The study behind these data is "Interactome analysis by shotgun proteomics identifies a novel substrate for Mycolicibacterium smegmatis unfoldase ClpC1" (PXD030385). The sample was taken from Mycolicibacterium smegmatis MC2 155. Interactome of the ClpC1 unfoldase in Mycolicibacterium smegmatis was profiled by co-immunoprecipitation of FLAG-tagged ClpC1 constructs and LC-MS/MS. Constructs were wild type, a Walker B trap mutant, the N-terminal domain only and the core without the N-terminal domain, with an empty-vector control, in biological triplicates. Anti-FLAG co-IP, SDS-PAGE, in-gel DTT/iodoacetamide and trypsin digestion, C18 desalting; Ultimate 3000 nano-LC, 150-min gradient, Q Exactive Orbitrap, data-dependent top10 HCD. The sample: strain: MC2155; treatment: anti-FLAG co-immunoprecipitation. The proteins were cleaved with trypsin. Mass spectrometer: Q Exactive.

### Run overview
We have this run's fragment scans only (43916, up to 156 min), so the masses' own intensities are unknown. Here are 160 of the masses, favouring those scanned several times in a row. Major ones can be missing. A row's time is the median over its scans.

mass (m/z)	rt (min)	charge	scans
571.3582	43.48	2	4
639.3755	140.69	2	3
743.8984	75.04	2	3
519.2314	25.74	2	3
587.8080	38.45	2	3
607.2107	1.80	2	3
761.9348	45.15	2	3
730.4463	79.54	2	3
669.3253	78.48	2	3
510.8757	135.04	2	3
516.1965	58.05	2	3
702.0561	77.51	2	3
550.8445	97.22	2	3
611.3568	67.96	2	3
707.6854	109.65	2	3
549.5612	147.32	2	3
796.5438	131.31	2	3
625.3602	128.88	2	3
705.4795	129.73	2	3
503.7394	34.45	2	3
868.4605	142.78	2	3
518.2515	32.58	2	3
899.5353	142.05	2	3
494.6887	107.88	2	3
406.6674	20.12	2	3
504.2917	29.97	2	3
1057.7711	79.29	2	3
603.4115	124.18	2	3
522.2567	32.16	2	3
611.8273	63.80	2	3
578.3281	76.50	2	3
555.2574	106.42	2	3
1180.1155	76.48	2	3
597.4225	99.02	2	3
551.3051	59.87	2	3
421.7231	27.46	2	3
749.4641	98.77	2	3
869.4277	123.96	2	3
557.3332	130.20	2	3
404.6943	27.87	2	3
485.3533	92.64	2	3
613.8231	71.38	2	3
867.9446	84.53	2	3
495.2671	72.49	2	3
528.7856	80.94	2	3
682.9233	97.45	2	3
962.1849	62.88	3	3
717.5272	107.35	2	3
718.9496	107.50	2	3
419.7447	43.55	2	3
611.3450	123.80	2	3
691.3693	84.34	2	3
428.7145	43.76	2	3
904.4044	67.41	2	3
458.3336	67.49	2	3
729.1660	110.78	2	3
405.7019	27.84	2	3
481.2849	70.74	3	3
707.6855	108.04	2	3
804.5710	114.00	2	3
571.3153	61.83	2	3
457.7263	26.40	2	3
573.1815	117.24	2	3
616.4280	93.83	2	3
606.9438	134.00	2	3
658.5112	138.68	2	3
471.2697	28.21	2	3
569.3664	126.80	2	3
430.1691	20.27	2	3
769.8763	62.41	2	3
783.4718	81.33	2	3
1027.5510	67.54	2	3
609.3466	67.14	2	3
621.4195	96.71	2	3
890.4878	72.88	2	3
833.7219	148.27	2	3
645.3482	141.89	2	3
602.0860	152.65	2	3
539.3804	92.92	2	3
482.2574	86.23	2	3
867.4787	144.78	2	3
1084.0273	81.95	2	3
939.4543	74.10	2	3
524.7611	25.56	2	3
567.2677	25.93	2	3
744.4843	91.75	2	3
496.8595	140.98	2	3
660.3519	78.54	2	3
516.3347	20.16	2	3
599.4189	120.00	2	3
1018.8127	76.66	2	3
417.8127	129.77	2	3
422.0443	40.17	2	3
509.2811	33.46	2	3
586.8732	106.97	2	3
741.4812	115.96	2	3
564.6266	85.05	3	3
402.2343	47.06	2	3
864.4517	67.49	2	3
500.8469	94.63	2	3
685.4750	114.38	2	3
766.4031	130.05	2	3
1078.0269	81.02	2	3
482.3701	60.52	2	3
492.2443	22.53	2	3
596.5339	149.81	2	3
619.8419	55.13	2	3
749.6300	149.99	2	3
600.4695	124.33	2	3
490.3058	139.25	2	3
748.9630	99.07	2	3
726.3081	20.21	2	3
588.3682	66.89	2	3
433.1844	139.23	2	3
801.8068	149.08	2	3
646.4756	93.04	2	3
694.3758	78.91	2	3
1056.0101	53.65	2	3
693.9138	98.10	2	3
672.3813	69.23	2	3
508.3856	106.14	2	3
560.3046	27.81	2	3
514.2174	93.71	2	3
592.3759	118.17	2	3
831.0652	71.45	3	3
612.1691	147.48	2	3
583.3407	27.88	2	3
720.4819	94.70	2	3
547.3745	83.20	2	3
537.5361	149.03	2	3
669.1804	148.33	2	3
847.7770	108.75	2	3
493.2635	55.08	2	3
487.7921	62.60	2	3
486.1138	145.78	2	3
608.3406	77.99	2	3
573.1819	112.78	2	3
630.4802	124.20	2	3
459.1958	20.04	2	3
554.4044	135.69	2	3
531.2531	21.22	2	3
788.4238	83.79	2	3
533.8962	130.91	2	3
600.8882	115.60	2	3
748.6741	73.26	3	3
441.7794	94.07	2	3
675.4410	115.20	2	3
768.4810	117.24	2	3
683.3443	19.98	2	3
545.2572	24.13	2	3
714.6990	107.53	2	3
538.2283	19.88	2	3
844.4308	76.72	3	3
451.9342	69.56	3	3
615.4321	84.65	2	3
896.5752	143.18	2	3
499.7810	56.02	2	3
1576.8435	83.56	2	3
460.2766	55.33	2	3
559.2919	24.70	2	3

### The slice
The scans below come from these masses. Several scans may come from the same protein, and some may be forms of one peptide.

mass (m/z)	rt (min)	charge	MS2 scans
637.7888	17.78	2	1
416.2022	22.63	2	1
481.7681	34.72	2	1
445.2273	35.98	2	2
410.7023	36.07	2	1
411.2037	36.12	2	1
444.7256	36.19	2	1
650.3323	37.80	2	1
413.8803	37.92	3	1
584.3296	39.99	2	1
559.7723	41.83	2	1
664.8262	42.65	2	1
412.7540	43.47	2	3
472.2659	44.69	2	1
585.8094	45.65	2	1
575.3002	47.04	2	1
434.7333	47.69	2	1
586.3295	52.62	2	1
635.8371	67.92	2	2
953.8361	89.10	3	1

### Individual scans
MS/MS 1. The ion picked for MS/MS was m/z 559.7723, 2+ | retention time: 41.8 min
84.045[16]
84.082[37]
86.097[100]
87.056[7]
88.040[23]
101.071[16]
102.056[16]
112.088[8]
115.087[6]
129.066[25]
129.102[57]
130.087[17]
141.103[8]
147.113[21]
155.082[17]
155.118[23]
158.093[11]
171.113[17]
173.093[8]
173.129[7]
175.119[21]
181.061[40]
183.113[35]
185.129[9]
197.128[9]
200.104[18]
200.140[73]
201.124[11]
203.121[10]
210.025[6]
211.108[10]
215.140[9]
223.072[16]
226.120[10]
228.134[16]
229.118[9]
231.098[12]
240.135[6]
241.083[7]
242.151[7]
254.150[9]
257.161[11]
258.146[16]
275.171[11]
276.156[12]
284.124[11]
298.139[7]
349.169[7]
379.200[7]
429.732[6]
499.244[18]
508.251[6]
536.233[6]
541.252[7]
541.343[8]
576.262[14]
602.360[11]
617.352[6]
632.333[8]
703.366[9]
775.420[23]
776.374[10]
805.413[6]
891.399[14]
Sequences that fit:
- NLDSLADDQK, 0.99
From: Fructose-bisphosphate aldolase class 1 (MSMEG_3507, A0QY23)
Labelled peaks:
84.045[16] [Imm-Q-NH3]
84.082[37] [Imm-K-NH3]
86.097[100] [Imm-L/I]
87.056[7] [a1]
88.040[23] [Imm-D]
101.071[16] [Imm-Q]
102.056[16] [none]
112.088[8] [none]
115.087[6] [none]
129.066[25] [none]
129.102[57] [y1-H2O]
130.087[17] [y1-NH3]
141.103[8] [none]
147.113[21] [y1]
155.082[17] [none]
155.118[23] [none]
158.093[11] [none]
171.113[17] [none]
173.093[8] [none]
173.129[7] [none]
175.119[21] [none]
181.061[40] [none]
183.113[35] [none]
185.129[9] [none]
197.128[9] [none]
200.104[18] [none]
200.140[73] [a2]
201.124[11] [none]
203.121[10] [none]
210.025[6] [none]
211.108[10] [b2-NH3]
215.140[9] [none]
223.072[16] [none]
226.120[10] [none]
228.134[16] [b2]
229.118[9] [none]
231.098[12] [none]
240.135[6] [none]
241.083[7] [none]
242.151[7] [none]
254.150[9] [none]
257.161[11] [y2-H2O]
258.146[16] [y2-NH3]
275.171[11] [y2]
276.156[12] [none]
284.124[11] [none]
298.139[7] [none]
349.169[7] [none]
379.200[7] [none]
429.732[6] [none]
499.244[18] [none]
508.251[6] [none]
536.233[6] [none]
541.252[7] [none]
541.343[8] [none]
576.262[14] [y5]
602.360[11] [none]
617.352[6] [none]
632.333[8] [none]
703.366[9] [none]
775.420[23] [none]
776.374[10] [y7]
805.413[6] [none]
891.399[14] [y8]

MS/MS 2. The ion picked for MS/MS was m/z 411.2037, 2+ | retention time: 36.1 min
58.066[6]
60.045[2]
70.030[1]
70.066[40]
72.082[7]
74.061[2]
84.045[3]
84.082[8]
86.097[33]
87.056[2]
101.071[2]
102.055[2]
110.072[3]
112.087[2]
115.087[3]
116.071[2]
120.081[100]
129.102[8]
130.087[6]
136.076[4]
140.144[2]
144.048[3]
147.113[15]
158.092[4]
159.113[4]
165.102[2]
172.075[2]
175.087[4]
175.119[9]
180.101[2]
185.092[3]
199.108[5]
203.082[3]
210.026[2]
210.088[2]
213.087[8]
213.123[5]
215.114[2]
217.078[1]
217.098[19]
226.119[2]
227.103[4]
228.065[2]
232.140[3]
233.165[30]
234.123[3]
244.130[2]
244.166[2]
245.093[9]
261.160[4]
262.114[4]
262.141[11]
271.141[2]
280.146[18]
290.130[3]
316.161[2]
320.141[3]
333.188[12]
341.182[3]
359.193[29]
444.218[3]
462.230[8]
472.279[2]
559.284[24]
Sequences that fit:
- FNPETGR selected as M+1, 0.99
From: Cytochrome D ubiquinol oxidase subunit 1 (MSMEG_3233, A0QXA8)
Labelled peaks:
58.066[6] [none]
60.045[2] [none]
70.030[1] [none]
70.066[40] [Imm-P]
72.082[7] [none]
74.061[2] [Imm-T]
84.045[3] [Imm-E-H2O]
84.082[8] [none]
86.097[33] [none]
87.056[2] [Imm-N]
101.071[2] [none]
102.055[2] [Imm-E]
110.072[3] [none]
112.087[2] [Imm-R-NH3]
115.087[3] [none]
116.071[2] [none]
120.081[100] [Imm-F]
129.102[8] [none]
130.087[6] [none]
136.076[4] [none]
140.144[2] [none]
144.048[3] [none]
147.113[15] [none]
158.092[4] [y1-NH3]
159.113[4] [none]
165.102[2] [none]
172.075[2] [none]
175.087[4] [none]
175.119[9] [y1]
180.101[2] [none]
185.092[3] [none]
199.108[5] [int. PE-CO]
203.082[3] [none]
210.026[2] [none]
210.088[2] [none]
213.087[8] [none]
213.123[5] [none]
215.114[2] [y2-NH3]
217.078[1] [none]
217.098[19] [none]
226.119[2] [none]
227.103[4] [int. PE]
228.065[2] [none]
232.140[3] [y2]
233.165[30] [none]
234.123[3] [a2]
244.130[2] [none]
244.166[2] [none]
245.093[9] [b2-NH3]
261.160[4] [none]
262.114[4] [none]
262.141[11] [none]
271.141[2] [y5-H2O²⁺]
280.146[18] [y5²⁺]
290.130[3] [none]
316.161[2] [y3-NH3]
320.141[3] [none]
333.188[12] [y3]
341.182[3] [none]
359.193[29] [none]
444.218[3] [y4-H2O]
462.230[8] [y4]
472.279[2] [none]
559.284[24] [y5]

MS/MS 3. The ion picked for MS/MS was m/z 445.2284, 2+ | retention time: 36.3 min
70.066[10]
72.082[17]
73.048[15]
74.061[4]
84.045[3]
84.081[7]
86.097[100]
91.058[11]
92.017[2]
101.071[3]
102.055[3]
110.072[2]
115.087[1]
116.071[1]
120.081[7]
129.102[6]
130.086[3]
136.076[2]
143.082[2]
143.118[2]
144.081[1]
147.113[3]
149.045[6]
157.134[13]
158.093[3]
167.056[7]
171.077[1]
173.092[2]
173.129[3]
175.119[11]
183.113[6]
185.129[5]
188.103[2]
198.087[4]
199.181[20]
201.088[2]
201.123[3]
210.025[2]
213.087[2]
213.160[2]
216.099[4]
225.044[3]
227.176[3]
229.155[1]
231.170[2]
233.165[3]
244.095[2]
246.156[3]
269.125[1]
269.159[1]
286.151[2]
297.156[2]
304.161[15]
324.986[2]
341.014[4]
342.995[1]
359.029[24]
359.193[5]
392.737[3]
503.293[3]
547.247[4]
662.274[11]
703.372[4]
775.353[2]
Sequences that fit:
- LLDQDER selected as M+1, 0.98
From: Acyl CoA dehydrogenase (MSMEI_6506, I7GBF0)
Labelled peaks:
70.066[10] [none]
72.082[17] [none]
73.048[15] [none]
74.061[4] [none]
84.045[3] [Imm-E-H2O]
84.081[7] [none]
86.097[100] [Imm-L/I]
91.058[11] [none]
92.017[2] [none]
101.071[3] [Imm-Q]
102.055[3] [Imm-E]
110.072[2] [none]
115.087[1] [none]
116.071[1] [none]
120.081[7] [none]
129.102[6] [none]
130.086[3] [none]
136.076[2] [none]
143.082[2] [none]
143.118[2] [none]
144.081[1] [none]
147.113[3] [none]
149.045[6] [none]
157.134[13] [none]
158.093[3] [y1-NH3]
167.056[7] [none]
171.077[1] [none]
173.092[2] [none]
173.129[3] [none]
175.119[11] [y1]
183.113[6] [none]
185.129[5] [none]
188.103[2] [none]
198.087[4] [none]
199.181[20] [a2]
201.088[2] [none]
201.123[3] [none]
210.025[2] [none]
213.087[2] [none]
213.160[2] [none]
216.099[4] [int. DQ-CO]
225.044[3] [none]
227.176[3] [b2]
229.155[1] [none]
231.170[2] [none]
233.165[3] [none]
244.095[2] [int. DQ]
246.156[3] [none]
269.125[1] [none]
269.159[1] [none]
286.151[2] [y2-H2O]
297.156[2] [none]
304.161[15] [y2]
324.986[2] [none]
341.014[4] [none]
342.995[1] [none]
359.029[24] [none]
359.193[5] [none]
392.737[3] [none]
503.293[3] [none]
547.247[4] [y4]
662.274[11] [y5]
703.372[4] [none]
775.353[2] [y6]

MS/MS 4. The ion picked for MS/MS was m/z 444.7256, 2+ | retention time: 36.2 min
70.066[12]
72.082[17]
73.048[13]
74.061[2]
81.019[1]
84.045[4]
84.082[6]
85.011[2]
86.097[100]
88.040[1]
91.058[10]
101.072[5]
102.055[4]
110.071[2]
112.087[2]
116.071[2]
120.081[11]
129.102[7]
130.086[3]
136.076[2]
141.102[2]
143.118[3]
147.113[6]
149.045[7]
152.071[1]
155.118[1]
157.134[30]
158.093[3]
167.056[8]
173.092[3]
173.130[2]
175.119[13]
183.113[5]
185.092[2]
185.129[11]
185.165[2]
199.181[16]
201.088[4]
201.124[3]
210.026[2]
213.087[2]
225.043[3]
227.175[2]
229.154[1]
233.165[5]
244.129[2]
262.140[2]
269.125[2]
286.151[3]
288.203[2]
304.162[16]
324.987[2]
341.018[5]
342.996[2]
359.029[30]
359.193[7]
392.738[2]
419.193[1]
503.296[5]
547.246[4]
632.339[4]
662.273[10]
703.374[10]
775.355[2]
Sequences that fit:
- LLDQDER, 0.99
From: Acyl CoA dehydrogenase (MSMEI_6506, I7GBF0)
Labelled peaks:
70.066[12] [none]
72.082[17] [none]
73.048[13] [none]
74.061[2] [none]
81.019[1] [none]
84.045[4] [Imm-E-H2O]
84.082[6] [none]
85.011[2] [none]
86.097[100] [Imm-L/I]
88.040[1] [Imm-D]
91.058[10] [none]
101.072[5] [Imm-Q]
102.055[4] [Imm-E]
110.071[2] [none]
112.087[2] [Imm-R-NH3]
116.071[2] [none]
120.081[11] [none]
129.102[7] [none]
130.086[3] [none]
136.076[2] [none]
141.102[2] [none]
143.118[3] [none]
147.113[6] [none]
149.045[7] [none]
152.071[1] [none]
155.118[1] [none]
157.134[30] [none]
158.093[3] [y1-NH3]
167.056[8] [none]
173.092[3] [none]
173.130[2] [none]
175.119[13] [y1]
183.113[5] [none]
185.092[2] [none]
185.129[11] [none]
185.165[2] [none]
199.181[16] [a2]
201.088[4] [none]
201.124[3] [none]
210.026[2] [none]
213.087[2] [none]
225.043[3] [none]
227.175[2] [b2]
229.154[1] [none]
233.165[5] [none]
244.129[2] [none]
262.140[2] [none]
269.125[2] [none]
286.151[3] [y2-H2O]
288.203[2] [none]
304.162[16] [y2]
324.987[2] [none]
341.018[5] [none]
342.996[2] [none]
359.029[30] [none]
359.193[7] [none]
392.738[2] [none]
419.193[1] [y3]
503.296[5] [none]
547.246[4] [y4]
632.339[4] [none]
662.273[10] [y5]
703.374[10] [none]
775.355[2] [y6]

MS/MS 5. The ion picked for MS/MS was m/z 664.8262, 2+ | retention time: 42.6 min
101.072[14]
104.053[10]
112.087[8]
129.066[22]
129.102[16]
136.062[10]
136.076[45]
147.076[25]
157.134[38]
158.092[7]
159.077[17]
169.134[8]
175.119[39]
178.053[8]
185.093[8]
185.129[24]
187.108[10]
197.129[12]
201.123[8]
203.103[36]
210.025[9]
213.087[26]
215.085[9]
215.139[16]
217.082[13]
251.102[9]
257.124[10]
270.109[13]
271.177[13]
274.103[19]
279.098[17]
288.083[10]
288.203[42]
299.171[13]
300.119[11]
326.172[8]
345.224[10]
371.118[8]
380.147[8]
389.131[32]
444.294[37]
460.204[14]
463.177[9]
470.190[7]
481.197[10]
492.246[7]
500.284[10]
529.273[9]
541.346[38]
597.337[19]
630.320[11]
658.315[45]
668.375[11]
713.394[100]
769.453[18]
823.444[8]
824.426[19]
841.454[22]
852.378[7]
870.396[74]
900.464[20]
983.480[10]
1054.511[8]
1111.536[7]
Sequences that fit:
- TGDDVQPGDVAVR, 0.99
From: Molybdopterin molybdenumtransferase (moeA1, I7GE74)
Labelled peaks:
101.072[14] [Imm-Q]
104.053[10] [none]
112.087[8] [Imm-R-NH3]
129.066[22] [none]
129.102[16] [none]
136.062[10] [none]
136.076[45] [none]
147.076[25] [none]
157.134[38] [none]
158.092[7] [y1-NH3]
159.077[17] [b2]
169.134[8] [none]
175.119[39] [y1]
178.053[8] [none]
185.093[8] [none]
185.129[24] [none]
187.108[10] [none]
197.129[12] [none]
201.123[8] [none]
203.103[36] [none]
210.025[9] [none]
213.087[26] [none]
215.085[9] [none]
215.139[16] [none]
217.082[13] [none]
251.102[9] [none]
257.124[10] [none]
270.109[13] [int. PGD]
271.177[13] [none]
274.103[19] [b3]
279.098[17] [none]
288.083[10] [int. GDD]
288.203[42] [none]
299.171[13] [none]
300.119[11] [none]
326.172[8] [none]
345.224[10] [y3]
371.118[8] [b4-H2O]
380.147[8] [none]
389.131[32] [b4]
444.294[37] [y4]
460.204[14] [none]
463.177[9] [none]
470.190[7] [b5-H2O]
481.197[10] [none]
492.246[7] [none]
500.284[10] [none]
529.273[9] [none]
541.346[38] [none]
597.337[19] [none]
630.320[11] [none]
658.315[45] [none]
668.375[11] [none]
713.394[100] [y7]
769.453[18] [none]
823.444[8] [y8-H2O]
824.426[19] [y8-NH3]
841.454[22] [y8]
852.378[7] [none]
870.396[74] [none]
900.464[20] [none]
983.480[10] [none]
1054.511[8] [none]
1111.536[7] [none]

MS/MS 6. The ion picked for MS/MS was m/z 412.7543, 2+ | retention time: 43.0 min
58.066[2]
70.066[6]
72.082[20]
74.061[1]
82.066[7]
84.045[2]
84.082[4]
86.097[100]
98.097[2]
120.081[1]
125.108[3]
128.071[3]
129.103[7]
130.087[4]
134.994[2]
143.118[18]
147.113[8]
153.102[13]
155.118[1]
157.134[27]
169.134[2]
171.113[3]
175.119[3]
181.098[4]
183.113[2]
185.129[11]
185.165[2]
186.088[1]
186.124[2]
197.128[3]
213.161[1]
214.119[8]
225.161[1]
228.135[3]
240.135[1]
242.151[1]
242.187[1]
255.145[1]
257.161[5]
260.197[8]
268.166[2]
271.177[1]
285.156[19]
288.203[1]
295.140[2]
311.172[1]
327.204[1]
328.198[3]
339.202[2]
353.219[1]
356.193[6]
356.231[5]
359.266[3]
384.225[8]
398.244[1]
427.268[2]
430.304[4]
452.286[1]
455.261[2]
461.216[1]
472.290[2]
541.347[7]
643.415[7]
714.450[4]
Sequences that fit: not identified

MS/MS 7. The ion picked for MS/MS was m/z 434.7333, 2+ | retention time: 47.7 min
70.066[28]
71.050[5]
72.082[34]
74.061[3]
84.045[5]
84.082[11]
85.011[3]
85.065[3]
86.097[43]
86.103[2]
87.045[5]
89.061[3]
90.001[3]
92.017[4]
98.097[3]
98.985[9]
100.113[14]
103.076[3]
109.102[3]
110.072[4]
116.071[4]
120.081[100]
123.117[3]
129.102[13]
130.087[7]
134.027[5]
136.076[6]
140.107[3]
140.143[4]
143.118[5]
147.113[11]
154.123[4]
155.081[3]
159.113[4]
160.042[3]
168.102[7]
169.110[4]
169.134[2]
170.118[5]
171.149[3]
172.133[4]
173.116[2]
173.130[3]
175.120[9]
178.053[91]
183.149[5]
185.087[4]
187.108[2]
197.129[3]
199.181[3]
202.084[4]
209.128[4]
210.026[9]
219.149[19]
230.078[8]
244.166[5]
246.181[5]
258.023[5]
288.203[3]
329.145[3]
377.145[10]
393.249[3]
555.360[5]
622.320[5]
Sequences that fit:
- FVNDFVK, 0.95
From: Catalase-peroxidase 2 (katG2, A0QXX7)
Labelled peaks:
70.066[28] [none]
71.050[5] [none]
72.082[34] [Imm-V]
74.061[3] [none]
84.045[5] [none]
84.082[11] [Imm-K-NH3]
85.011[3] [none]
85.065[3] [none]
86.097[43] [none]
86.103[2] [none]
87.045[5] [none]
89.061[3] [none]
90.001[3] [none]
92.017[4] [none]
98.097[3] [none]
98.985[9] [none]
100.113[14] [none]
103.076[3] [none]
109.102[3] [none]
110.072[4] [none]
116.071[4] [none]
120.081[100] [Imm-F]
123.117[3] [none]
129.102[13] [y1-H2O]
130.087[7] [y1-NH3]
134.027[5] [none]
136.076[6] [none]
140.107[3] [none]
140.143[4] [none]
143.118[5] [none]
147.113[11] [y1]
154.123[4] [none]
155.081[3] [none]
159.113[4] [none]
160.042[3] [none]
168.102[7] [none]
169.110[4] [none]
169.134[2] [none]
170.118[5] [none]
171.149[3] [none]
172.133[4] [none]
173.116[2] [none]
173.130[3] [none]
175.120[9] [none]
178.053[91] [none]
183.149[5] [none]
185.087[4] [none]
187.108[2] [none]
197.129[3] [none]
199.181[3] [none]
202.084[4] [none]
209.128[4] [none]
210.026[9] [none]
219.149[19] [a2]
230.078[8] [none]
244.166[5] [none]
246.181[5] [y2]
258.023[5] [none]
288.203[3] [none]
329.145[3] [int. VND]
377.145[10] [int. NDF]
393.249[3] [y3]
555.360[5] [none]
622.320[5] [y5]

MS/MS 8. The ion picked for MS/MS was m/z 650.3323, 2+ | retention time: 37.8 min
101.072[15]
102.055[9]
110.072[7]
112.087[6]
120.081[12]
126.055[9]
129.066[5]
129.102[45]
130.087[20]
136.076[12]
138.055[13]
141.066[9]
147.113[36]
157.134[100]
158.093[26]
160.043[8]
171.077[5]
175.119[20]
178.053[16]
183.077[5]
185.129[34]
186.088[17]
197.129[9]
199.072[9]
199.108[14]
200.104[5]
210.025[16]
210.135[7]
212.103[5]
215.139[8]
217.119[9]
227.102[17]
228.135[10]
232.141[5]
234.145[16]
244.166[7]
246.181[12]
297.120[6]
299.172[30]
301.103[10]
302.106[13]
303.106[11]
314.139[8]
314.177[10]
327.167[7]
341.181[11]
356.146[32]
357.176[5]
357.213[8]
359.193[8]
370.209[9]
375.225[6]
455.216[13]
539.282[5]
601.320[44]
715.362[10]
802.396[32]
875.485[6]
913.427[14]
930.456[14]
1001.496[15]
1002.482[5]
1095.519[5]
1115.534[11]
Sequences that fit:
- AINAQSNPEEVK, 0.99
From: histidine kinase (MSMEG_2793, A0QW36)
Labelled peaks:
101.072[15] [Imm-Q]
102.055[9] [Imm-E]
110.072[7] [none]
112.087[6] [none]
120.081[12] [none]
126.055[9] [none]
129.066[5] [none]
129.102[45] [y1-H2O]
130.087[20] [y1-NH3]
136.076[12] [none]
138.055[13] [none]
141.066[9] [none]
147.113[36] [y1]
157.134[100] [a2]
158.093[26] [int. NA-CO]
160.043[8] [none]
171.077[5] [none]
175.119[20] [none]
178.053[16] [none]
183.077[5] [none]
185.129[34] [b2]
186.088[17] [int. NA]
197.129[9] [none]
199.072[9] [none]
199.108[14] [int. PE-CO]
200.104[5] [int. AQ]
210.025[16] [none]
210.135[7] [none]
212.103[5] [int. NP]
215.139[8] [none]
217.119[9] [none]
227.102[17] [int. PE]
228.135[10] [int. IN]
232.141[5] [none]
234.145[16] [none]
244.166[7] [none]
246.181[12] [y2]
297.120[6] [none]
299.172[30] [b3]
301.103[10] [none]
302.106[13] [none]
303.106[11] [none]
314.139[8] [none]
314.177[10] [none]
327.167[7] [none]
341.181[11] [none]
356.146[32] [int. PEE]
357.176[5] [none]
357.213[8] [y3-H2O]
359.193[8] [none]
370.209[9] [b4]
375.225[6] [y3]
455.216[13] [int. PEEV]
539.282[5] [none]
601.320[44] [y5]
715.362[10] [y6]
802.396[32] [y7]
875.485[6] [none]
913.427[14] [y8-NH3]
930.456[14] [y8]
1001.496[15] [y9]
1002.482[5] [none]
1095.519[5] [none]
1115.534[11] [y10]

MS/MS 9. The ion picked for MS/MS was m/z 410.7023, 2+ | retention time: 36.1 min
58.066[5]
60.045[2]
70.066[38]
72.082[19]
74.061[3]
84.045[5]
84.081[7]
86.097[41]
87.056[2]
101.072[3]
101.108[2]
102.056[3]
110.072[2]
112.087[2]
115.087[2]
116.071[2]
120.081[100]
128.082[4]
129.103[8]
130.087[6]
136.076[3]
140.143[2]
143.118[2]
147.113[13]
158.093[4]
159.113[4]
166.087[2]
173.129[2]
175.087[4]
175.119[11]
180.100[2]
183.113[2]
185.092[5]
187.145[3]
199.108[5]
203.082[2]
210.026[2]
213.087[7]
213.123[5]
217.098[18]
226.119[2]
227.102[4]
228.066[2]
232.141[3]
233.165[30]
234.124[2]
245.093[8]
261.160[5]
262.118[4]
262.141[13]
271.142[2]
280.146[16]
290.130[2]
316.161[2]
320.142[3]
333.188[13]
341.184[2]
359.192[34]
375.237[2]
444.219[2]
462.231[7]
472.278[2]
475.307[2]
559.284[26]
Sequences that fit:
- FNPETGR, 0.98
From: Cytochrome D ubiquinol oxidase subunit 1 (MSMEG_3233, A0QXA8)
Labelled peaks:
58.066[5] [none]
60.045[2] [none]
70.066[38] [Imm-P]
72.082[19] [none]
74.061[3] [Imm-T]
84.045[5] [Imm-E-H2O]
84.081[7] [none]
86.097[41] [none]
87.056[2] [Imm-N]
101.072[3] [none]
101.108[2] [none]
102.056[3] [Imm-E]
110.072[2] [none]
112.087[2] [Imm-R-NH3]
115.087[2] [none]
116.071[2] [none]
120.081[100] [Imm-F]
128.082[4] [none]
129.103[8] [none]
130.087[6] [none]
136.076[3] [none]
140.143[2] [none]
143.118[2] [none]
147.113[13] [none]
158.093[4] [y1-NH3]
159.113[4] [none]
166.087[2] [none]
173.129[2] [none]
175.087[4] [none]
175.119[11] [y1]
180.100[2] [none]
183.113[2] [none]
185.092[5] [none]
187.145[3] [none]
199.108[5] [int. PE-CO]
203.082[2] [none]
210.026[2] [none]
213.087[7] [none]
213.123[5] [none]
217.098[18] [none]
226.119[2] [none]
227.102[4] [int. PE]
228.066[2] [none]
232.141[3] [y2]
233.165[30] [none]
234.124[2] [a2]
245.093[8] [b2-NH3]
261.160[5] [none]
262.118[4] [b2]
262.141[13] [none]
271.142[2] [y5-H2O²⁺]
280.146[16] [y5²⁺]
290.130[2] [none]
316.161[2] [y3-NH3]
320.142[3] [none]
333.188[13] [y3]
341.184[2] [none]
359.192[34] [none]
375.237[2] [none]
444.219[2] [y4-H2O]
462.231[7] [y4]
472.278[2] [none]
475.307[2] [none]
559.284[26] [y5]

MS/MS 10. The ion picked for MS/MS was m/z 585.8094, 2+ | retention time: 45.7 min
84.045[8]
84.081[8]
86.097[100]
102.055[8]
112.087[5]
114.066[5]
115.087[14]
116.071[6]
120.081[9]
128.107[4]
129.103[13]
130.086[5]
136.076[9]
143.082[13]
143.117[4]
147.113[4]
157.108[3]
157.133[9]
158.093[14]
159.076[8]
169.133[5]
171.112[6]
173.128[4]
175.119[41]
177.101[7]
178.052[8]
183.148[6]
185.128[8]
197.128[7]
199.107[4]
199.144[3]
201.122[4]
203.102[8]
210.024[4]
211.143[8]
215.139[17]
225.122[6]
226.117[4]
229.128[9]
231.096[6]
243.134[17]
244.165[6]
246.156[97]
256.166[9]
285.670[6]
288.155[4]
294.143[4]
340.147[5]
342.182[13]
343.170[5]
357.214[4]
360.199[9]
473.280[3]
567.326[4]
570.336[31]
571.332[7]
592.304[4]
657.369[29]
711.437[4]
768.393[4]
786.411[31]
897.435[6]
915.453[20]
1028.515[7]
Sequences that fit:
- AALEESPLGGAR, 0.99
From: histidine kinase (MSMEG_2793, A0QW36)
Labelled peaks:
84.045[8] [Imm-E-H2O]
84.081[8] [none]
86.097[100] [Imm-L/I]
102.055[8] [Imm-E]
112.087[5] [Imm-R-NH3]
114.066[5] [none]
115.087[14] [a2]
116.071[6] [none]
120.081[9] [none]
128.107[4] [none]
129.103[13] [none]
130.086[5] [none]
136.076[9] [none]
143.082[13] [b2]
143.117[4] [int. LG-CO]
147.113[4] [none]
157.108[3] [y1-H2O]
157.133[9] [int. AL-CO]
158.093[14] [y1-NH3]
159.076[8] [none]
169.133[5] [none]
171.112[6] [int. LG]
173.128[4] [none]
175.119[41] [y1]
177.101[7] [none]
178.052[8] [none]
183.148[6] [int. PL-CO]
185.128[8] [int. AL]
197.128[7] [none]
199.107[4] [none]
199.144[3] [none]
201.122[4] [none]
203.102[8] [none]
210.024[4] [none]
211.143[8] [int. PL]
215.139[17] [int. LE-CO]
225.122[6] [int. LE-H2O]
226.117[4] [none]
229.128[9] [y2-NH3]
231.096[6] [none]
243.134[17] [int. LE]
244.165[6] [none]
246.156[97] [y2]
256.166[9] [b3]
285.670[6] [y6²⁺]
288.155[4] [none]
294.143[4] [none]
340.147[5] [none]
342.182[13] [none]
343.170[5] [y4-NH3]
357.214[4] [none]
360.199[9] [y4]
473.280[3] [y5]
567.326[4] [none]
570.336[31] [y6]
571.332[7] [none]
592.304[4] [none]
657.369[29] [y7]
711.437[4] [none]
768.393[4] [none]
786.411[31] [y8]
897.435[6] [y9-H2O]
915.453[20] [y9]
1028.515[7] [none]

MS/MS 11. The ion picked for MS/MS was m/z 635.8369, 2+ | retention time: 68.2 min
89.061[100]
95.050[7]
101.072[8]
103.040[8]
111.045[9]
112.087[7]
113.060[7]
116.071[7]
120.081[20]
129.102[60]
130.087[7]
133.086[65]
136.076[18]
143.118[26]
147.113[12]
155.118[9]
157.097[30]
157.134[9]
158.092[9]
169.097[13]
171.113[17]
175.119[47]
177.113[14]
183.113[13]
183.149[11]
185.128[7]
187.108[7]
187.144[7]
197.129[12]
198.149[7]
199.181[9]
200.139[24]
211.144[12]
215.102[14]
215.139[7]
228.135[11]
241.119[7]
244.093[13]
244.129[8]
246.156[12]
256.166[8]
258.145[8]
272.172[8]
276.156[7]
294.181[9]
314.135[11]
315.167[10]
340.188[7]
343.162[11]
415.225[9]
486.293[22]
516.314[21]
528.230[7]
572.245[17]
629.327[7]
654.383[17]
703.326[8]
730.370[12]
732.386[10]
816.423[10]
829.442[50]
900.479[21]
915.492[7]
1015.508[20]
Sequences that fit:
- GVVDAPTDVLER, 0.99
From: DNA polymerase III subunit gamma/tau (dnaX, I7GFL4)
Labelled peaks:
89.061[100] [none]
95.050[7] [none]
101.072[8] [none]
103.040[8] [none]
111.045[9] [none]
112.087[7] [Imm-R-NH3]
113.060[7] [none]
116.071[7] [none]
120.081[20] [none]
129.102[60] [a2]
130.087[7] [none]
133.086[65] [none]
136.076[18] [none]
143.118[26] [none]
147.113[12] [none]
155.118[9] [none]
157.097[30] [b2]
157.134[9] [none]
158.092[9] [y1-NH3]
169.097[13] [none]
171.113[17] [none]
175.119[47] [y1]
177.113[14] [none]
183.113[13] [none]
183.149[11] [none]
185.128[7] [none]
187.108[7] [none]
187.144[7] [none]
197.129[12] [none]
198.149[7] [none]
199.181[9] [none]
200.139[24] [none]
211.144[12] [none]
215.102[14] [none]
215.139[7] [none]
228.135[11] [none]
241.119[7] [none]
244.093[13] [none]
244.129[8] [none]
246.156[12] [none]
256.166[8] [b3]
258.145[8] [none]
272.172[8] [none]
276.156[7] [none]
294.181[9] [none]
314.135[11] [int. PTD]
315.167[10] [none]
340.188[7] [none]
343.162[11] [none]
415.225[9] [y7²⁺]
486.293[22] [none]
516.314[21] [y4]
528.230[7] [none]
572.245[17] [none]
629.327[7] [none]
654.383[17] [none]
703.326[8] [none]
730.370[12] [none]
732.386[10] [y6]
816.423[10] [none]
829.442[50] [y7]
900.479[21] [y8]
915.492[7] [none]
1015.508[20] [y9]

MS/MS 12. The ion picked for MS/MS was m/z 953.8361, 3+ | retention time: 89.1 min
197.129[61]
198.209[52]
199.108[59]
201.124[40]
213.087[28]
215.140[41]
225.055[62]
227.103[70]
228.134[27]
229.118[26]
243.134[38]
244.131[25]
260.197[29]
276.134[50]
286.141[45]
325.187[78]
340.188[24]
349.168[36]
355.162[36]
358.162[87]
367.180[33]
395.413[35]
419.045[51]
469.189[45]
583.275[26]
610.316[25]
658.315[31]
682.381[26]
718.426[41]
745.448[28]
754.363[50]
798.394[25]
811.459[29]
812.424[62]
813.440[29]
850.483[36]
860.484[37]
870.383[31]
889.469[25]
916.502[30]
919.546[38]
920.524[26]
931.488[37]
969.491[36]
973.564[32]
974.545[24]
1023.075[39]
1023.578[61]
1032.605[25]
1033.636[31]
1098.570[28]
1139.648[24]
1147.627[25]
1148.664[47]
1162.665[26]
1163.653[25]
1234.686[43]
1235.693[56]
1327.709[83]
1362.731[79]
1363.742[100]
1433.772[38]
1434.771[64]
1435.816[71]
Sequences that fit:
- SKPELGIEDPYSLTPEQLDAATELLK selected as M+2, 0.60
From: ABC transporter binding protein (MSMEG_4762, A0R1I1), if the peptide is right
Labelled peaks:
197.129[61] [none]
198.209[52] [none]
199.108[59] [b2-NH3]
201.124[40] [none]
213.087[28] [none]
215.140[41] [none]
225.055[62] [none]
227.103[70] [none]
228.134[27] [none]
229.118[26] [none]
243.134[38] [none]
244.131[25] [none]
260.197[29] [y2]
276.134[50] [none]
286.141[45] [none]
325.187[78] [none]
340.188[24] [none]
349.168[36] [none]
355.162[36] [none]
358.162[87] [none]
367.180[33] [none]
395.413[35] [none]
419.045[51] [none]
469.189[45] [none]
583.275[26] [none]
610.316[25] [none]
658.315[31] [none]
682.381[26] [none]
718.426[41] [none]
745.448[28] [y7]
754.363[50] [none]
798.394[25] [none]
811.459[29] [none]
812.424[62] [none]
813.440[29] [none]
850.483[36] [none]
860.484[37] [y8]
870.383[31] [none]
889.469[25] [none]
916.502[30] [none]
919.546[38] [none]
920.524[26] [none]
931.488[37] [none]
969.491[36] [b9]
973.564[32] [y9]
974.545[24] [none]
1023.075[39] [none]
1023.578[61] [none]
1032.605[25] [none]
1033.636[31] [none]
1098.570[28] [none]
1139.648[24] [none]
1147.627[25] [none]
1148.664[47] [none]
1162.665[26] [none]
1163.653[25] [none]
1234.686[43] [none]
1235.693[56] [none]
1327.709[83] [y12]
1362.731[79] [none]
1363.742[100] [none]
1433.772[38] [none]
1434.771[64] [none]
1435.816[71] [none]

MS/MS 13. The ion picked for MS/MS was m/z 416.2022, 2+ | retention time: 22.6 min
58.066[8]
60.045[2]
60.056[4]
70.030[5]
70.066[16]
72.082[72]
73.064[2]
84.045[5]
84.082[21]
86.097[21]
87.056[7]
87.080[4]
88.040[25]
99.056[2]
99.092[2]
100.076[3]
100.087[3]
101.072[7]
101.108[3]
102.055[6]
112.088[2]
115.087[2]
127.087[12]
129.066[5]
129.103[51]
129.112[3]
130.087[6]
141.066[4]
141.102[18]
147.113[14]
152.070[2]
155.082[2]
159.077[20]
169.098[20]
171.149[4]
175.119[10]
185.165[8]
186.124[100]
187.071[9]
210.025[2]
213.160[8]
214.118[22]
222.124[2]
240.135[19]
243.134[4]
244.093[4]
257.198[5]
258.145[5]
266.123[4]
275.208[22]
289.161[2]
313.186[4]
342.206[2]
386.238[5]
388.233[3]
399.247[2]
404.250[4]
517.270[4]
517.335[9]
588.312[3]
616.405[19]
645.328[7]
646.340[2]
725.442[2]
Sequences that fit:
- DAGAEVNR, 0.99
From: Molybdopterin molybdenumtransferase (moeA1, I7GE74)
Labelled peaks:
58.066[8] [none]
60.045[2] [none]
60.056[4] [none]
70.030[5] [none]
70.066[16] [none]
72.082[72] [Imm-V]
73.064[2] [none]
84.045[5] [Imm-E-H2O]
84.082[21] [none]
86.097[21] [none]
87.056[7] [Imm-N]
87.080[4] [none]
88.040[25] [a1]
99.056[2] [none]
99.092[2] [none]
100.076[3] [none]
100.087[3] [none]
101.072[7] [none]
101.108[3] [none]
102.055[6] [Imm-E]
112.088[2] [Imm-R-NH3]
115.087[2] [none]
127.087[12] [none]
129.066[5] [none]
129.103[51] [none]
129.112[3] [Imm-R]
130.087[6] [none]
141.066[4] [none]
141.102[18] [none]
147.113[14] [none]
152.070[2] [none]
155.082[2] [none]
159.077[20] [a2]
169.098[20] [none]
171.149[4] [none]
175.119[10] [y1]
185.165[8] [none]
186.124[100] [none]
187.071[9] [b2]
210.025[2] [none]
213.160[8] [none]
214.118[22] [none]
222.124[2] [none]
240.135[19] [none]
243.134[4] [none]
244.093[4] [b3]
257.198[5] [none]
258.145[5] [none]
266.123[4] [none]
275.208[22] [none]
289.161[2] [y2]
313.186[4] [none]
342.206[2] [none]
386.238[5] [none]
388.233[3] [y3]
399.247[2] [none]
404.250[4] [none]
517.270[4] [y4]
517.335[9] [none]
588.312[3] [y5]
616.405[19] [none]
645.328[7] [y6]
646.340[2] [none]
725.442[2] [none]
Further peaks fit a co-eluting peptide: NVVLEKK/2 at m/z 415.26, with 147.113 -> y1; 214.118 -> b2; 275.208 -> y2; 313.186 -> b3; 404.250 -> y3; 517.335 -> y4; 616.405 -> y5

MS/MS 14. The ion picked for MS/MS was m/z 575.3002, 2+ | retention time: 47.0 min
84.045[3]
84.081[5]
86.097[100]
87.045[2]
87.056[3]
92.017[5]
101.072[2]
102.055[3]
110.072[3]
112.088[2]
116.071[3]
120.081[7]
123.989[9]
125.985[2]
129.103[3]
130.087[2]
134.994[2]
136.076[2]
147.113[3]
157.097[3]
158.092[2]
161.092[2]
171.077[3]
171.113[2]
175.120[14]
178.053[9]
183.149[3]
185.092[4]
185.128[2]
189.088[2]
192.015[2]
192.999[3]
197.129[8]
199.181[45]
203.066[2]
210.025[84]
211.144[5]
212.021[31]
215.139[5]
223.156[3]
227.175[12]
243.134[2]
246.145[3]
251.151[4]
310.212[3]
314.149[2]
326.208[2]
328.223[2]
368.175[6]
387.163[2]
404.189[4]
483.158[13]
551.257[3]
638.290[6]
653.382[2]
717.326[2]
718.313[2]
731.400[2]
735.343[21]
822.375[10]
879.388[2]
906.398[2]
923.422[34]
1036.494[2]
Sequences that fit:
- IITSPSFGGDR, 0.99
From: Fructose-bisphosphate aldolase class 1 (MSMEG_3507, A0QY23)
Labelled peaks:
84.045[3] [none]
84.081[5] [none]
86.097[100] [Imm-L/I]
87.045[2] [none]
87.056[3] [none]
92.017[5] [none]
101.072[2] [none]
102.055[3] [none]
110.072[3] [none]
112.088[2] [Imm-R-NH3]
116.071[3] [none]
120.081[7] [Imm-F]
123.989[9] [none]
125.985[2] [none]
129.103[3] [none]
130.087[2] [none]
134.994[2] [none]
136.076[2] [none]
147.113[3] [none]
157.097[3] [int. SP-CO]
158.092[2] [y1-NH3]
161.092[2] [int. TS-CO]
171.077[3] [int. TS-H2O]
171.113[2] [none]
175.120[14] [y1]
178.053[9] [none]
183.149[3] [none]
185.092[4] [int. SP]
185.128[2] [none]
189.088[2] [int. TS]
192.015[2] [none]
192.999[3] [none]
197.129[8] [int. IT-H2O]
199.181[45] [a2]
203.066[2] [none]
210.025[84] [none]
211.144[5] [none]
212.021[31] [none]
215.139[5] [int. IT]
223.156[3] [none]
227.175[12] [b2]
243.134[2] [none]
246.145[3] [none]
251.151[4] [none]
310.212[3] [b3-H2O]
314.149[2] [none]
326.208[2] [none]
328.223[2] [b3]
368.175[6] [y7²⁺]
387.163[2] [y4-NH3]
404.189[4] [y4]
483.158[13] [none]
551.257[3] [y5]
638.290[6] [y6]
653.382[2] [none]
717.326[2] [y7-H2O]
718.313[2] [y7-NH3]
731.400[2] [none]
735.343[21] [y7]
822.375[10] [y8]
879.388[2] [none]
906.398[2] [y9-NH3]
923.422[34] [y9]
1036.494[2] [none]

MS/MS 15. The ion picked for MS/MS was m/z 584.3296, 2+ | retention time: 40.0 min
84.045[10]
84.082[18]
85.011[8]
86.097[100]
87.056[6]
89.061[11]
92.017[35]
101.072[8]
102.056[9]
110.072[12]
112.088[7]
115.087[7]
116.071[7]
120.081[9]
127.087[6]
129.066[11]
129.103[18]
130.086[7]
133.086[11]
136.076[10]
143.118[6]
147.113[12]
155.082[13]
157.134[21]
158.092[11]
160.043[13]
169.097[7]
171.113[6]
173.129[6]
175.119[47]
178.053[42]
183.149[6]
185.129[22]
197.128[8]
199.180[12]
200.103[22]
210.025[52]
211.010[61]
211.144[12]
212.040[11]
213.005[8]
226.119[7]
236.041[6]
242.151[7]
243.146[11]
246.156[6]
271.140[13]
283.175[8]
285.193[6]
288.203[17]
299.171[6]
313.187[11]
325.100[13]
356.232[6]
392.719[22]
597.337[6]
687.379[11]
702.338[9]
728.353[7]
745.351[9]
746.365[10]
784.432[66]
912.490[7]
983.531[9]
Sequences that fit:
- LAAGAPGGTTPVR, 0.99
From: Secreted protein (MSMEI_6738, I7GGS4)
Labelled peaks:
84.045[10] [none]
84.082[18] [none]
85.011[8] [none]
86.097[100] [Imm-L/I]
87.056[6] [none]
89.061[11] [none]
92.017[35] [none]
101.072[8] [none]
102.056[9] [none]
110.072[12] [none]
112.088[7] [Imm-R-NH3]
115.087[7] [none]
116.071[7] [none]
120.081[9] [none]
127.087[6] [none]
129.066[11] [none]
129.103[18] [none]
130.086[7] [none]
133.086[11] [none]
136.076[10] [none]
143.118[6] [none]
147.113[12] [none]
155.082[13] [none]
157.134[21] [a2]
158.092[11] [y1-NH3]
160.043[13] [none]
169.097[7] [none]
171.113[6] [none]
173.129[6] [none]
175.119[47] [y1]
178.053[42] [none]
183.149[6] [none]
185.129[22] [b2]
197.128[8] [none]
199.180[12] [none]
200.103[22] [int. AAG]
210.025[52] [none]
211.010[61] [none]
211.144[12] [none]
212.040[11] [none]
213.005[8] [none]
226.119[7] [int. GAP]
236.041[6] [none]
242.151[7] [none]
243.146[11] [none]
246.156[6] [none]
271.140[13] [int. AAGA]
283.175[8] [none]
285.193[6] [a4]
288.203[17] [none]
299.171[6] [none]
313.187[11] [b4]
325.100[13] [none]
356.232[6] [none]
392.719[22] [y8²⁺]
597.337[6] [none]
687.379[11] [y7]
702.338[9] [none]
728.353[7] [none]
745.351[9] [none]
746.365[10] [none]
784.432[66] [y8]
912.490[7] [y10]
983.531[9] [y11]

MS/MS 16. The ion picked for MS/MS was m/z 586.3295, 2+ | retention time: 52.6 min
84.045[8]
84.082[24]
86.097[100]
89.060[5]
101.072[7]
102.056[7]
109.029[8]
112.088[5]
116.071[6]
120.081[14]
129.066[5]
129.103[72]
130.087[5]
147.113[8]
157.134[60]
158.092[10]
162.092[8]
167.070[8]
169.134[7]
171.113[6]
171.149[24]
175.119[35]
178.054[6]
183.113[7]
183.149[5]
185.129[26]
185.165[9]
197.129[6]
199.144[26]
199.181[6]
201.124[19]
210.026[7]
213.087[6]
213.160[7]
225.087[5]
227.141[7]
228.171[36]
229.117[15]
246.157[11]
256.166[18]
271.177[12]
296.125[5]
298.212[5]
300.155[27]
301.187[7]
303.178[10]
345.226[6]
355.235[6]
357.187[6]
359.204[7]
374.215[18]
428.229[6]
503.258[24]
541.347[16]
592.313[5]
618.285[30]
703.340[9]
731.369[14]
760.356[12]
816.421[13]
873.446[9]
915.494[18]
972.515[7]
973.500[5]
Sequences that fit: not identified

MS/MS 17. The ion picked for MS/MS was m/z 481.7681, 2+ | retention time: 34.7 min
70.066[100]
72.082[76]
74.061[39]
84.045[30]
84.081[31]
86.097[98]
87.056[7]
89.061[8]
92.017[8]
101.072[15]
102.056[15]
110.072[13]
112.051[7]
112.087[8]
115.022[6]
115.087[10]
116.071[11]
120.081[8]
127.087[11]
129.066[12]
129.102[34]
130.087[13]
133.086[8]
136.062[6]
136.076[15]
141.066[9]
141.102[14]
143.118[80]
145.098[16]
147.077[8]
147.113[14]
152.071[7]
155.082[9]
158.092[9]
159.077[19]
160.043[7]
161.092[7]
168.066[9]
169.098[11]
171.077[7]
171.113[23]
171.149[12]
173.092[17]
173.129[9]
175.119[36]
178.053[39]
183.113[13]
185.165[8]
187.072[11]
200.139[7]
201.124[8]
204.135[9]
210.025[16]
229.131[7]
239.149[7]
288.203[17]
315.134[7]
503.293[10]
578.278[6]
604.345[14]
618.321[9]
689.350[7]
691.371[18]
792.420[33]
Sequences that fit:
- AVTSSTQLR, 0.99
From: Secreted protein (MSMEI_6738, I7GGS4)
Labelled peaks:
70.066[100] [none]
72.082[76] [Imm-V]
74.061[39] [Imm-T]
84.045[30] [Imm-Q-NH3]
84.081[31] [none]
86.097[98] [Imm-L/I]
87.056[7] [none]
89.061[8] [none]
92.017[8] [none]
101.072[15] [Imm-Q]
102.056[15] [none]
110.072[13] [none]
112.051[7] [none]
112.087[8] [Imm-R-NH3]
115.022[6] [none]
115.087[10] [none]
116.071[11] [none]
120.081[8] [none]
127.087[11] [none]
129.066[12] [none]
129.102[34] [none]
130.087[13] [none]
133.086[8] [none]
136.062[6] [none]
136.076[15] [none]
141.066[9] [none]
141.102[14] [none]
143.118[80] [a2]
145.098[16] [none]
147.077[8] [none]
147.113[14] [none]
152.071[7] [none]
155.082[9] [none]
158.092[9] [y1-NH3]
159.077[19] [none]
160.043[7] [none]
161.092[7] [none]
168.066[9] [none]
169.098[11] [none]
171.077[7] [none]
171.113[23] [b2]
171.149[12] [none]
173.092[17] [none]
173.129[9] [none]
175.119[36] [y1]
178.053[39] [none]
183.113[13] [none]
185.165[8] [none]
187.072[11] [none]
200.139[7] [none]
201.124[8] [none]
204.135[9] [none]
210.025[16] [none]
229.131[7] [none]
239.149[7] [none]
288.203[17] [y2]
315.134[7] [none]
503.293[10] [none]
578.278[6] [none]
604.345[14] [y5]
618.321[9] [none]
689.350[7] [none]
691.371[18] [y6]
792.420[33] [y7]

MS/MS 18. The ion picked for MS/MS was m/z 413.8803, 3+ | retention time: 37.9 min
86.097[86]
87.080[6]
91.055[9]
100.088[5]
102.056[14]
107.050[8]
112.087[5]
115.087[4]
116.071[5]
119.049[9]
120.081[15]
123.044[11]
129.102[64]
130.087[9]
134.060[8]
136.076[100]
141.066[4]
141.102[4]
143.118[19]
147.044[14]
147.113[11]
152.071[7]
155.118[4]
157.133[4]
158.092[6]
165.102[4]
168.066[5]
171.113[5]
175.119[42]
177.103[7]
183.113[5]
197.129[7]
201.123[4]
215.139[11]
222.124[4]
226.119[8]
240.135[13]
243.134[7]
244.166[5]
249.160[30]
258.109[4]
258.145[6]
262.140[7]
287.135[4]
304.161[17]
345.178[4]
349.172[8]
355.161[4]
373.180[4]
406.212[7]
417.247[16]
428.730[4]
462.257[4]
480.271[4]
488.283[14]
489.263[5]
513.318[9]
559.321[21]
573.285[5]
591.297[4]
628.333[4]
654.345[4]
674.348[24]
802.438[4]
Sequences that fit: not identified

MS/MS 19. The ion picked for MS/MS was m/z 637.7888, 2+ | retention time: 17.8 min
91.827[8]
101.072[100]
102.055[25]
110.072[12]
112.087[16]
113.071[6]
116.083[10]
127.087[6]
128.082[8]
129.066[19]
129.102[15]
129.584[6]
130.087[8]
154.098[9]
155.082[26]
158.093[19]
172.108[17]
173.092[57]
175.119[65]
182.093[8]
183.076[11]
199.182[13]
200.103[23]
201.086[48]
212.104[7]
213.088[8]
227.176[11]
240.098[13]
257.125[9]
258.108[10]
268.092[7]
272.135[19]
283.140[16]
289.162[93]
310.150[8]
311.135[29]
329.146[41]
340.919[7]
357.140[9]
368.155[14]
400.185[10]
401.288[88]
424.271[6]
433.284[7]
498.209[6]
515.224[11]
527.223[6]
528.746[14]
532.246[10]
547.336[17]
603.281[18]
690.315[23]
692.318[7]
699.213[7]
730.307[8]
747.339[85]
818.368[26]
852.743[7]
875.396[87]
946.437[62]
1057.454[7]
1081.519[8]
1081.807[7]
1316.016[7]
Sequences that fit:
- AEQAGAGSAQDNR, 0.99
From: Small ribosomal subunit protein uS5 (rpsE, A0QSG6)
Labelled peaks:
91.827[8] [none]
101.072[100] [Imm-Q]
102.055[25] [Imm-E]
110.072[12] [none]
112.087[16] [Imm-R-NH3]
113.071[6] [none]
116.083[10] [none]
127.087[6] [none]
128.082[8] [none]
129.066[19] [int. AG]
129.102[15] [none]
129.584[6] [none]
130.087[8] [none]
154.098[9] [none]
155.082[26] [none]
158.093[19] [y1-NH3]
172.108[17] [int. QA-CO]
173.092[57] [a2]
175.119[65] [y1]
182.093[8] [none]
183.076[11] [b2-H2O]
199.182[13] [none]
200.103[23] [int. QA]
201.086[48] [b2]
212.104[7] [none]
213.088[8] [none]
227.176[11] [none]
240.098[13] [int. EQ-H2O]
257.125[9] [int. QAG]
258.108[10] [int. EQ]
268.092[7] [none]
272.135[19] [y2-NH3]
283.140[16] [none]
289.162[93] [y2]
310.150[8] [none]
311.135[29] [b3-H2O]
329.146[41] [b3]
340.919[7] [none]
357.140[9] [none]
368.155[14] [none]
400.185[10] [b4]
401.288[88] [none]
424.271[6] [none]
433.284[7] [none]
498.209[6] [none]
515.224[11] [y4-NH3]
527.223[6] [none]
528.746[14] [y11-H2O²⁺]
532.246[10] [y4]
547.336[17] [none]
603.281[18] [y5]
690.315[23] [y6]
692.318[7] [none]
699.213[7] [none]
730.307[8] [y7-NH3]
747.339[85] [y7]
818.368[26] [y8]
852.743[7] [none]
875.396[87] [y9]
946.437[62] [y10]
1057.454[7] [y11-NH3]
1081.519[8] [none]
1081.807[7] [none]
1316.016[7] [none]

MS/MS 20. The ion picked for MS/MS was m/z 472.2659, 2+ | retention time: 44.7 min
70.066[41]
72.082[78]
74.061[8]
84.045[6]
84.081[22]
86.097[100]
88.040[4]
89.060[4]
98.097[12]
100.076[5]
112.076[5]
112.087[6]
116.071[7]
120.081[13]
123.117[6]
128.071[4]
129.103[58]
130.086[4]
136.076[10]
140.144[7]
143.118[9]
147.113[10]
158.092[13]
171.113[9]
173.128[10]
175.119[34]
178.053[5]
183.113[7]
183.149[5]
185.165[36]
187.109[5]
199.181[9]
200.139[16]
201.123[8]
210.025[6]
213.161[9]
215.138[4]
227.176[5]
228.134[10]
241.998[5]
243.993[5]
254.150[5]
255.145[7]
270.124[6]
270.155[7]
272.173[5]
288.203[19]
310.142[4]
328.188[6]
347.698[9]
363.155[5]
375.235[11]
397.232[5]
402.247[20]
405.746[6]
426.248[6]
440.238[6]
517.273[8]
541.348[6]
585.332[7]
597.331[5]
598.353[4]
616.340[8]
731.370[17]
Sequences that fit:
- VLDVDGAVR, 0.99
From: DNA 3'-5' helicase (MSMEI_5776, I7GFW3)
Labelled peaks:
70.066[41] [none]
72.082[78] [Imm-V]
74.061[8] [none]
84.045[6] [none]
84.081[22] [none]
86.097[100] [Imm-L/I]
88.040[4] [Imm-D]
89.060[4] [none]
98.097[12] [none]
100.076[5] [none]
112.076[5] [none]
112.087[6] [Imm-R-NH3]
116.071[7] [none]
120.081[13] [none]
123.117[6] [none]
128.071[4] [none]
129.103[58] [none]
130.086[4] [none]
136.076[10] [none]
140.144[7] [none]
143.118[9] [int. AV-CO]
147.113[10] [none]
158.092[13] [y1-NH3]
171.113[9] [int. AV]
173.128[10] [none]
175.119[34] [y1]
178.053[5] [none]
183.113[7] [none]
183.149[5] [none]
185.165[36] [a2]
187.109[5] [none]
199.181[9] [none]
200.139[16] [none]
201.123[8] [none]
210.025[6] [none]
213.161[9] [b2]
215.138[4] [none]
227.176[5] [none]
228.134[10] [int. GAV]
241.998[5] [none]
243.993[5] [none]
254.150[5] [none]
255.145[7] [none]
270.124[6] [none]
270.155[7] [none]
272.173[5] [none]
288.203[19] [none]
310.142[4] [none]
328.188[6] [b3]
347.698[9] [none]
363.155[5] [none]
375.235[11] [none]
397.232[5] [none]
402.247[20] [y4]
405.746[6] [none]
426.248[6] [none]
440.238[6] [none]
517.273[8] [y5]
541.348[6] [none]
585.332[7] [none]
597.331[5] [none]
598.353[4] [none]
616.340[8] [y6]
731.370[17] [y7]

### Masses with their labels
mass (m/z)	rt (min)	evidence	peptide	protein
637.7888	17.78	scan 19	AEQAGAGSAQDNR	rpsE
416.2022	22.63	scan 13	DAGAEVNR	moeA1
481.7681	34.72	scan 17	AVTSSTQLR	Secreted protein (I7GGS4)
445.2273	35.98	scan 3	LLDQDER selected as M+1	Acyl CoA dehydrogenase (I7GBF0)
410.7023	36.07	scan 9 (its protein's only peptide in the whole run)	FNPETGR	Cytochrome D ubiquinol oxidase subunit 1 (A0QXA8) (rests on one peptide)
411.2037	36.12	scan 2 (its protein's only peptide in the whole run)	FNPETGR selected as M+1	Cytochrome D ubiquinol oxidase subunit 1 (A0QXA8) (rests on one peptide)
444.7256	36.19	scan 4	LLDQDER	Acyl CoA dehydrogenase (I7GBF0)
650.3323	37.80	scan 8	AINAQSNPEEVK	histidine kinase (A0QW36)
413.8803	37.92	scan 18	unknown	-
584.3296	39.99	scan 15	LAAGAPGGTTPVR	Secreted protein (I7GGS4)
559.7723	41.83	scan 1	NLDSLADDQK	Fructose-bisphosphate aldolase class 1 (A0QY23)
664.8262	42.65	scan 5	TGDDVQPGDVAVR	moeA1
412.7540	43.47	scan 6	unknown	-
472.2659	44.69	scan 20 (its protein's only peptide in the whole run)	VLDVDGAVR	DNA 3'-5' helicase (I7GFW3) (rests on one peptide)
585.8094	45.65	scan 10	AALEESPLGGAR	histidine kinase (A0QW36)
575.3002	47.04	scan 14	IITSPSFGGDR	Fructose-bisphosphate aldolase class 1 (A0QY23)
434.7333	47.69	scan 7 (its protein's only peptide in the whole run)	FVNDFVK	katG2 (rests on one peptide)
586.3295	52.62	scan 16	unknown	-
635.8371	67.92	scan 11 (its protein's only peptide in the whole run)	GVVDAPTDVLER	dnaX (rests on one peptide)
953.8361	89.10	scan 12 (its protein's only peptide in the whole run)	SKPELGIEDPYSLTPEQLDAATELLK selected as M+2 (uncertain)	ABC transporter binding protein (A0R1I1), if the peptide is right (rests on one peptide)

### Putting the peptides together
- Scans 1 and 14: 2 peptides of Fructose-bisphosphate aldolase class 1 (MSMEG_3507, A0QY23). These scans cover residues 58-68 and 201-210 of its 297 residues.
- Scans 5 and 13: 2 peptides of Molybdopterin molybdenumtransferase (moeA1, I7GE74). These scans cover residues 141-153 and 217-224 of its 415 residues.
- Scans 8 and 10: 2 peptides of histidine kinase (MSMEG_2793, A0QW36). These scans cover residues 196-207 and 437-448 of its 465 residues.
- Scans 15 and 17: 2 peptides of Secreted protein (MSMEI_6738, I7GGS4). These scans cover residues 95-103 and 227-239 of its 813 residues.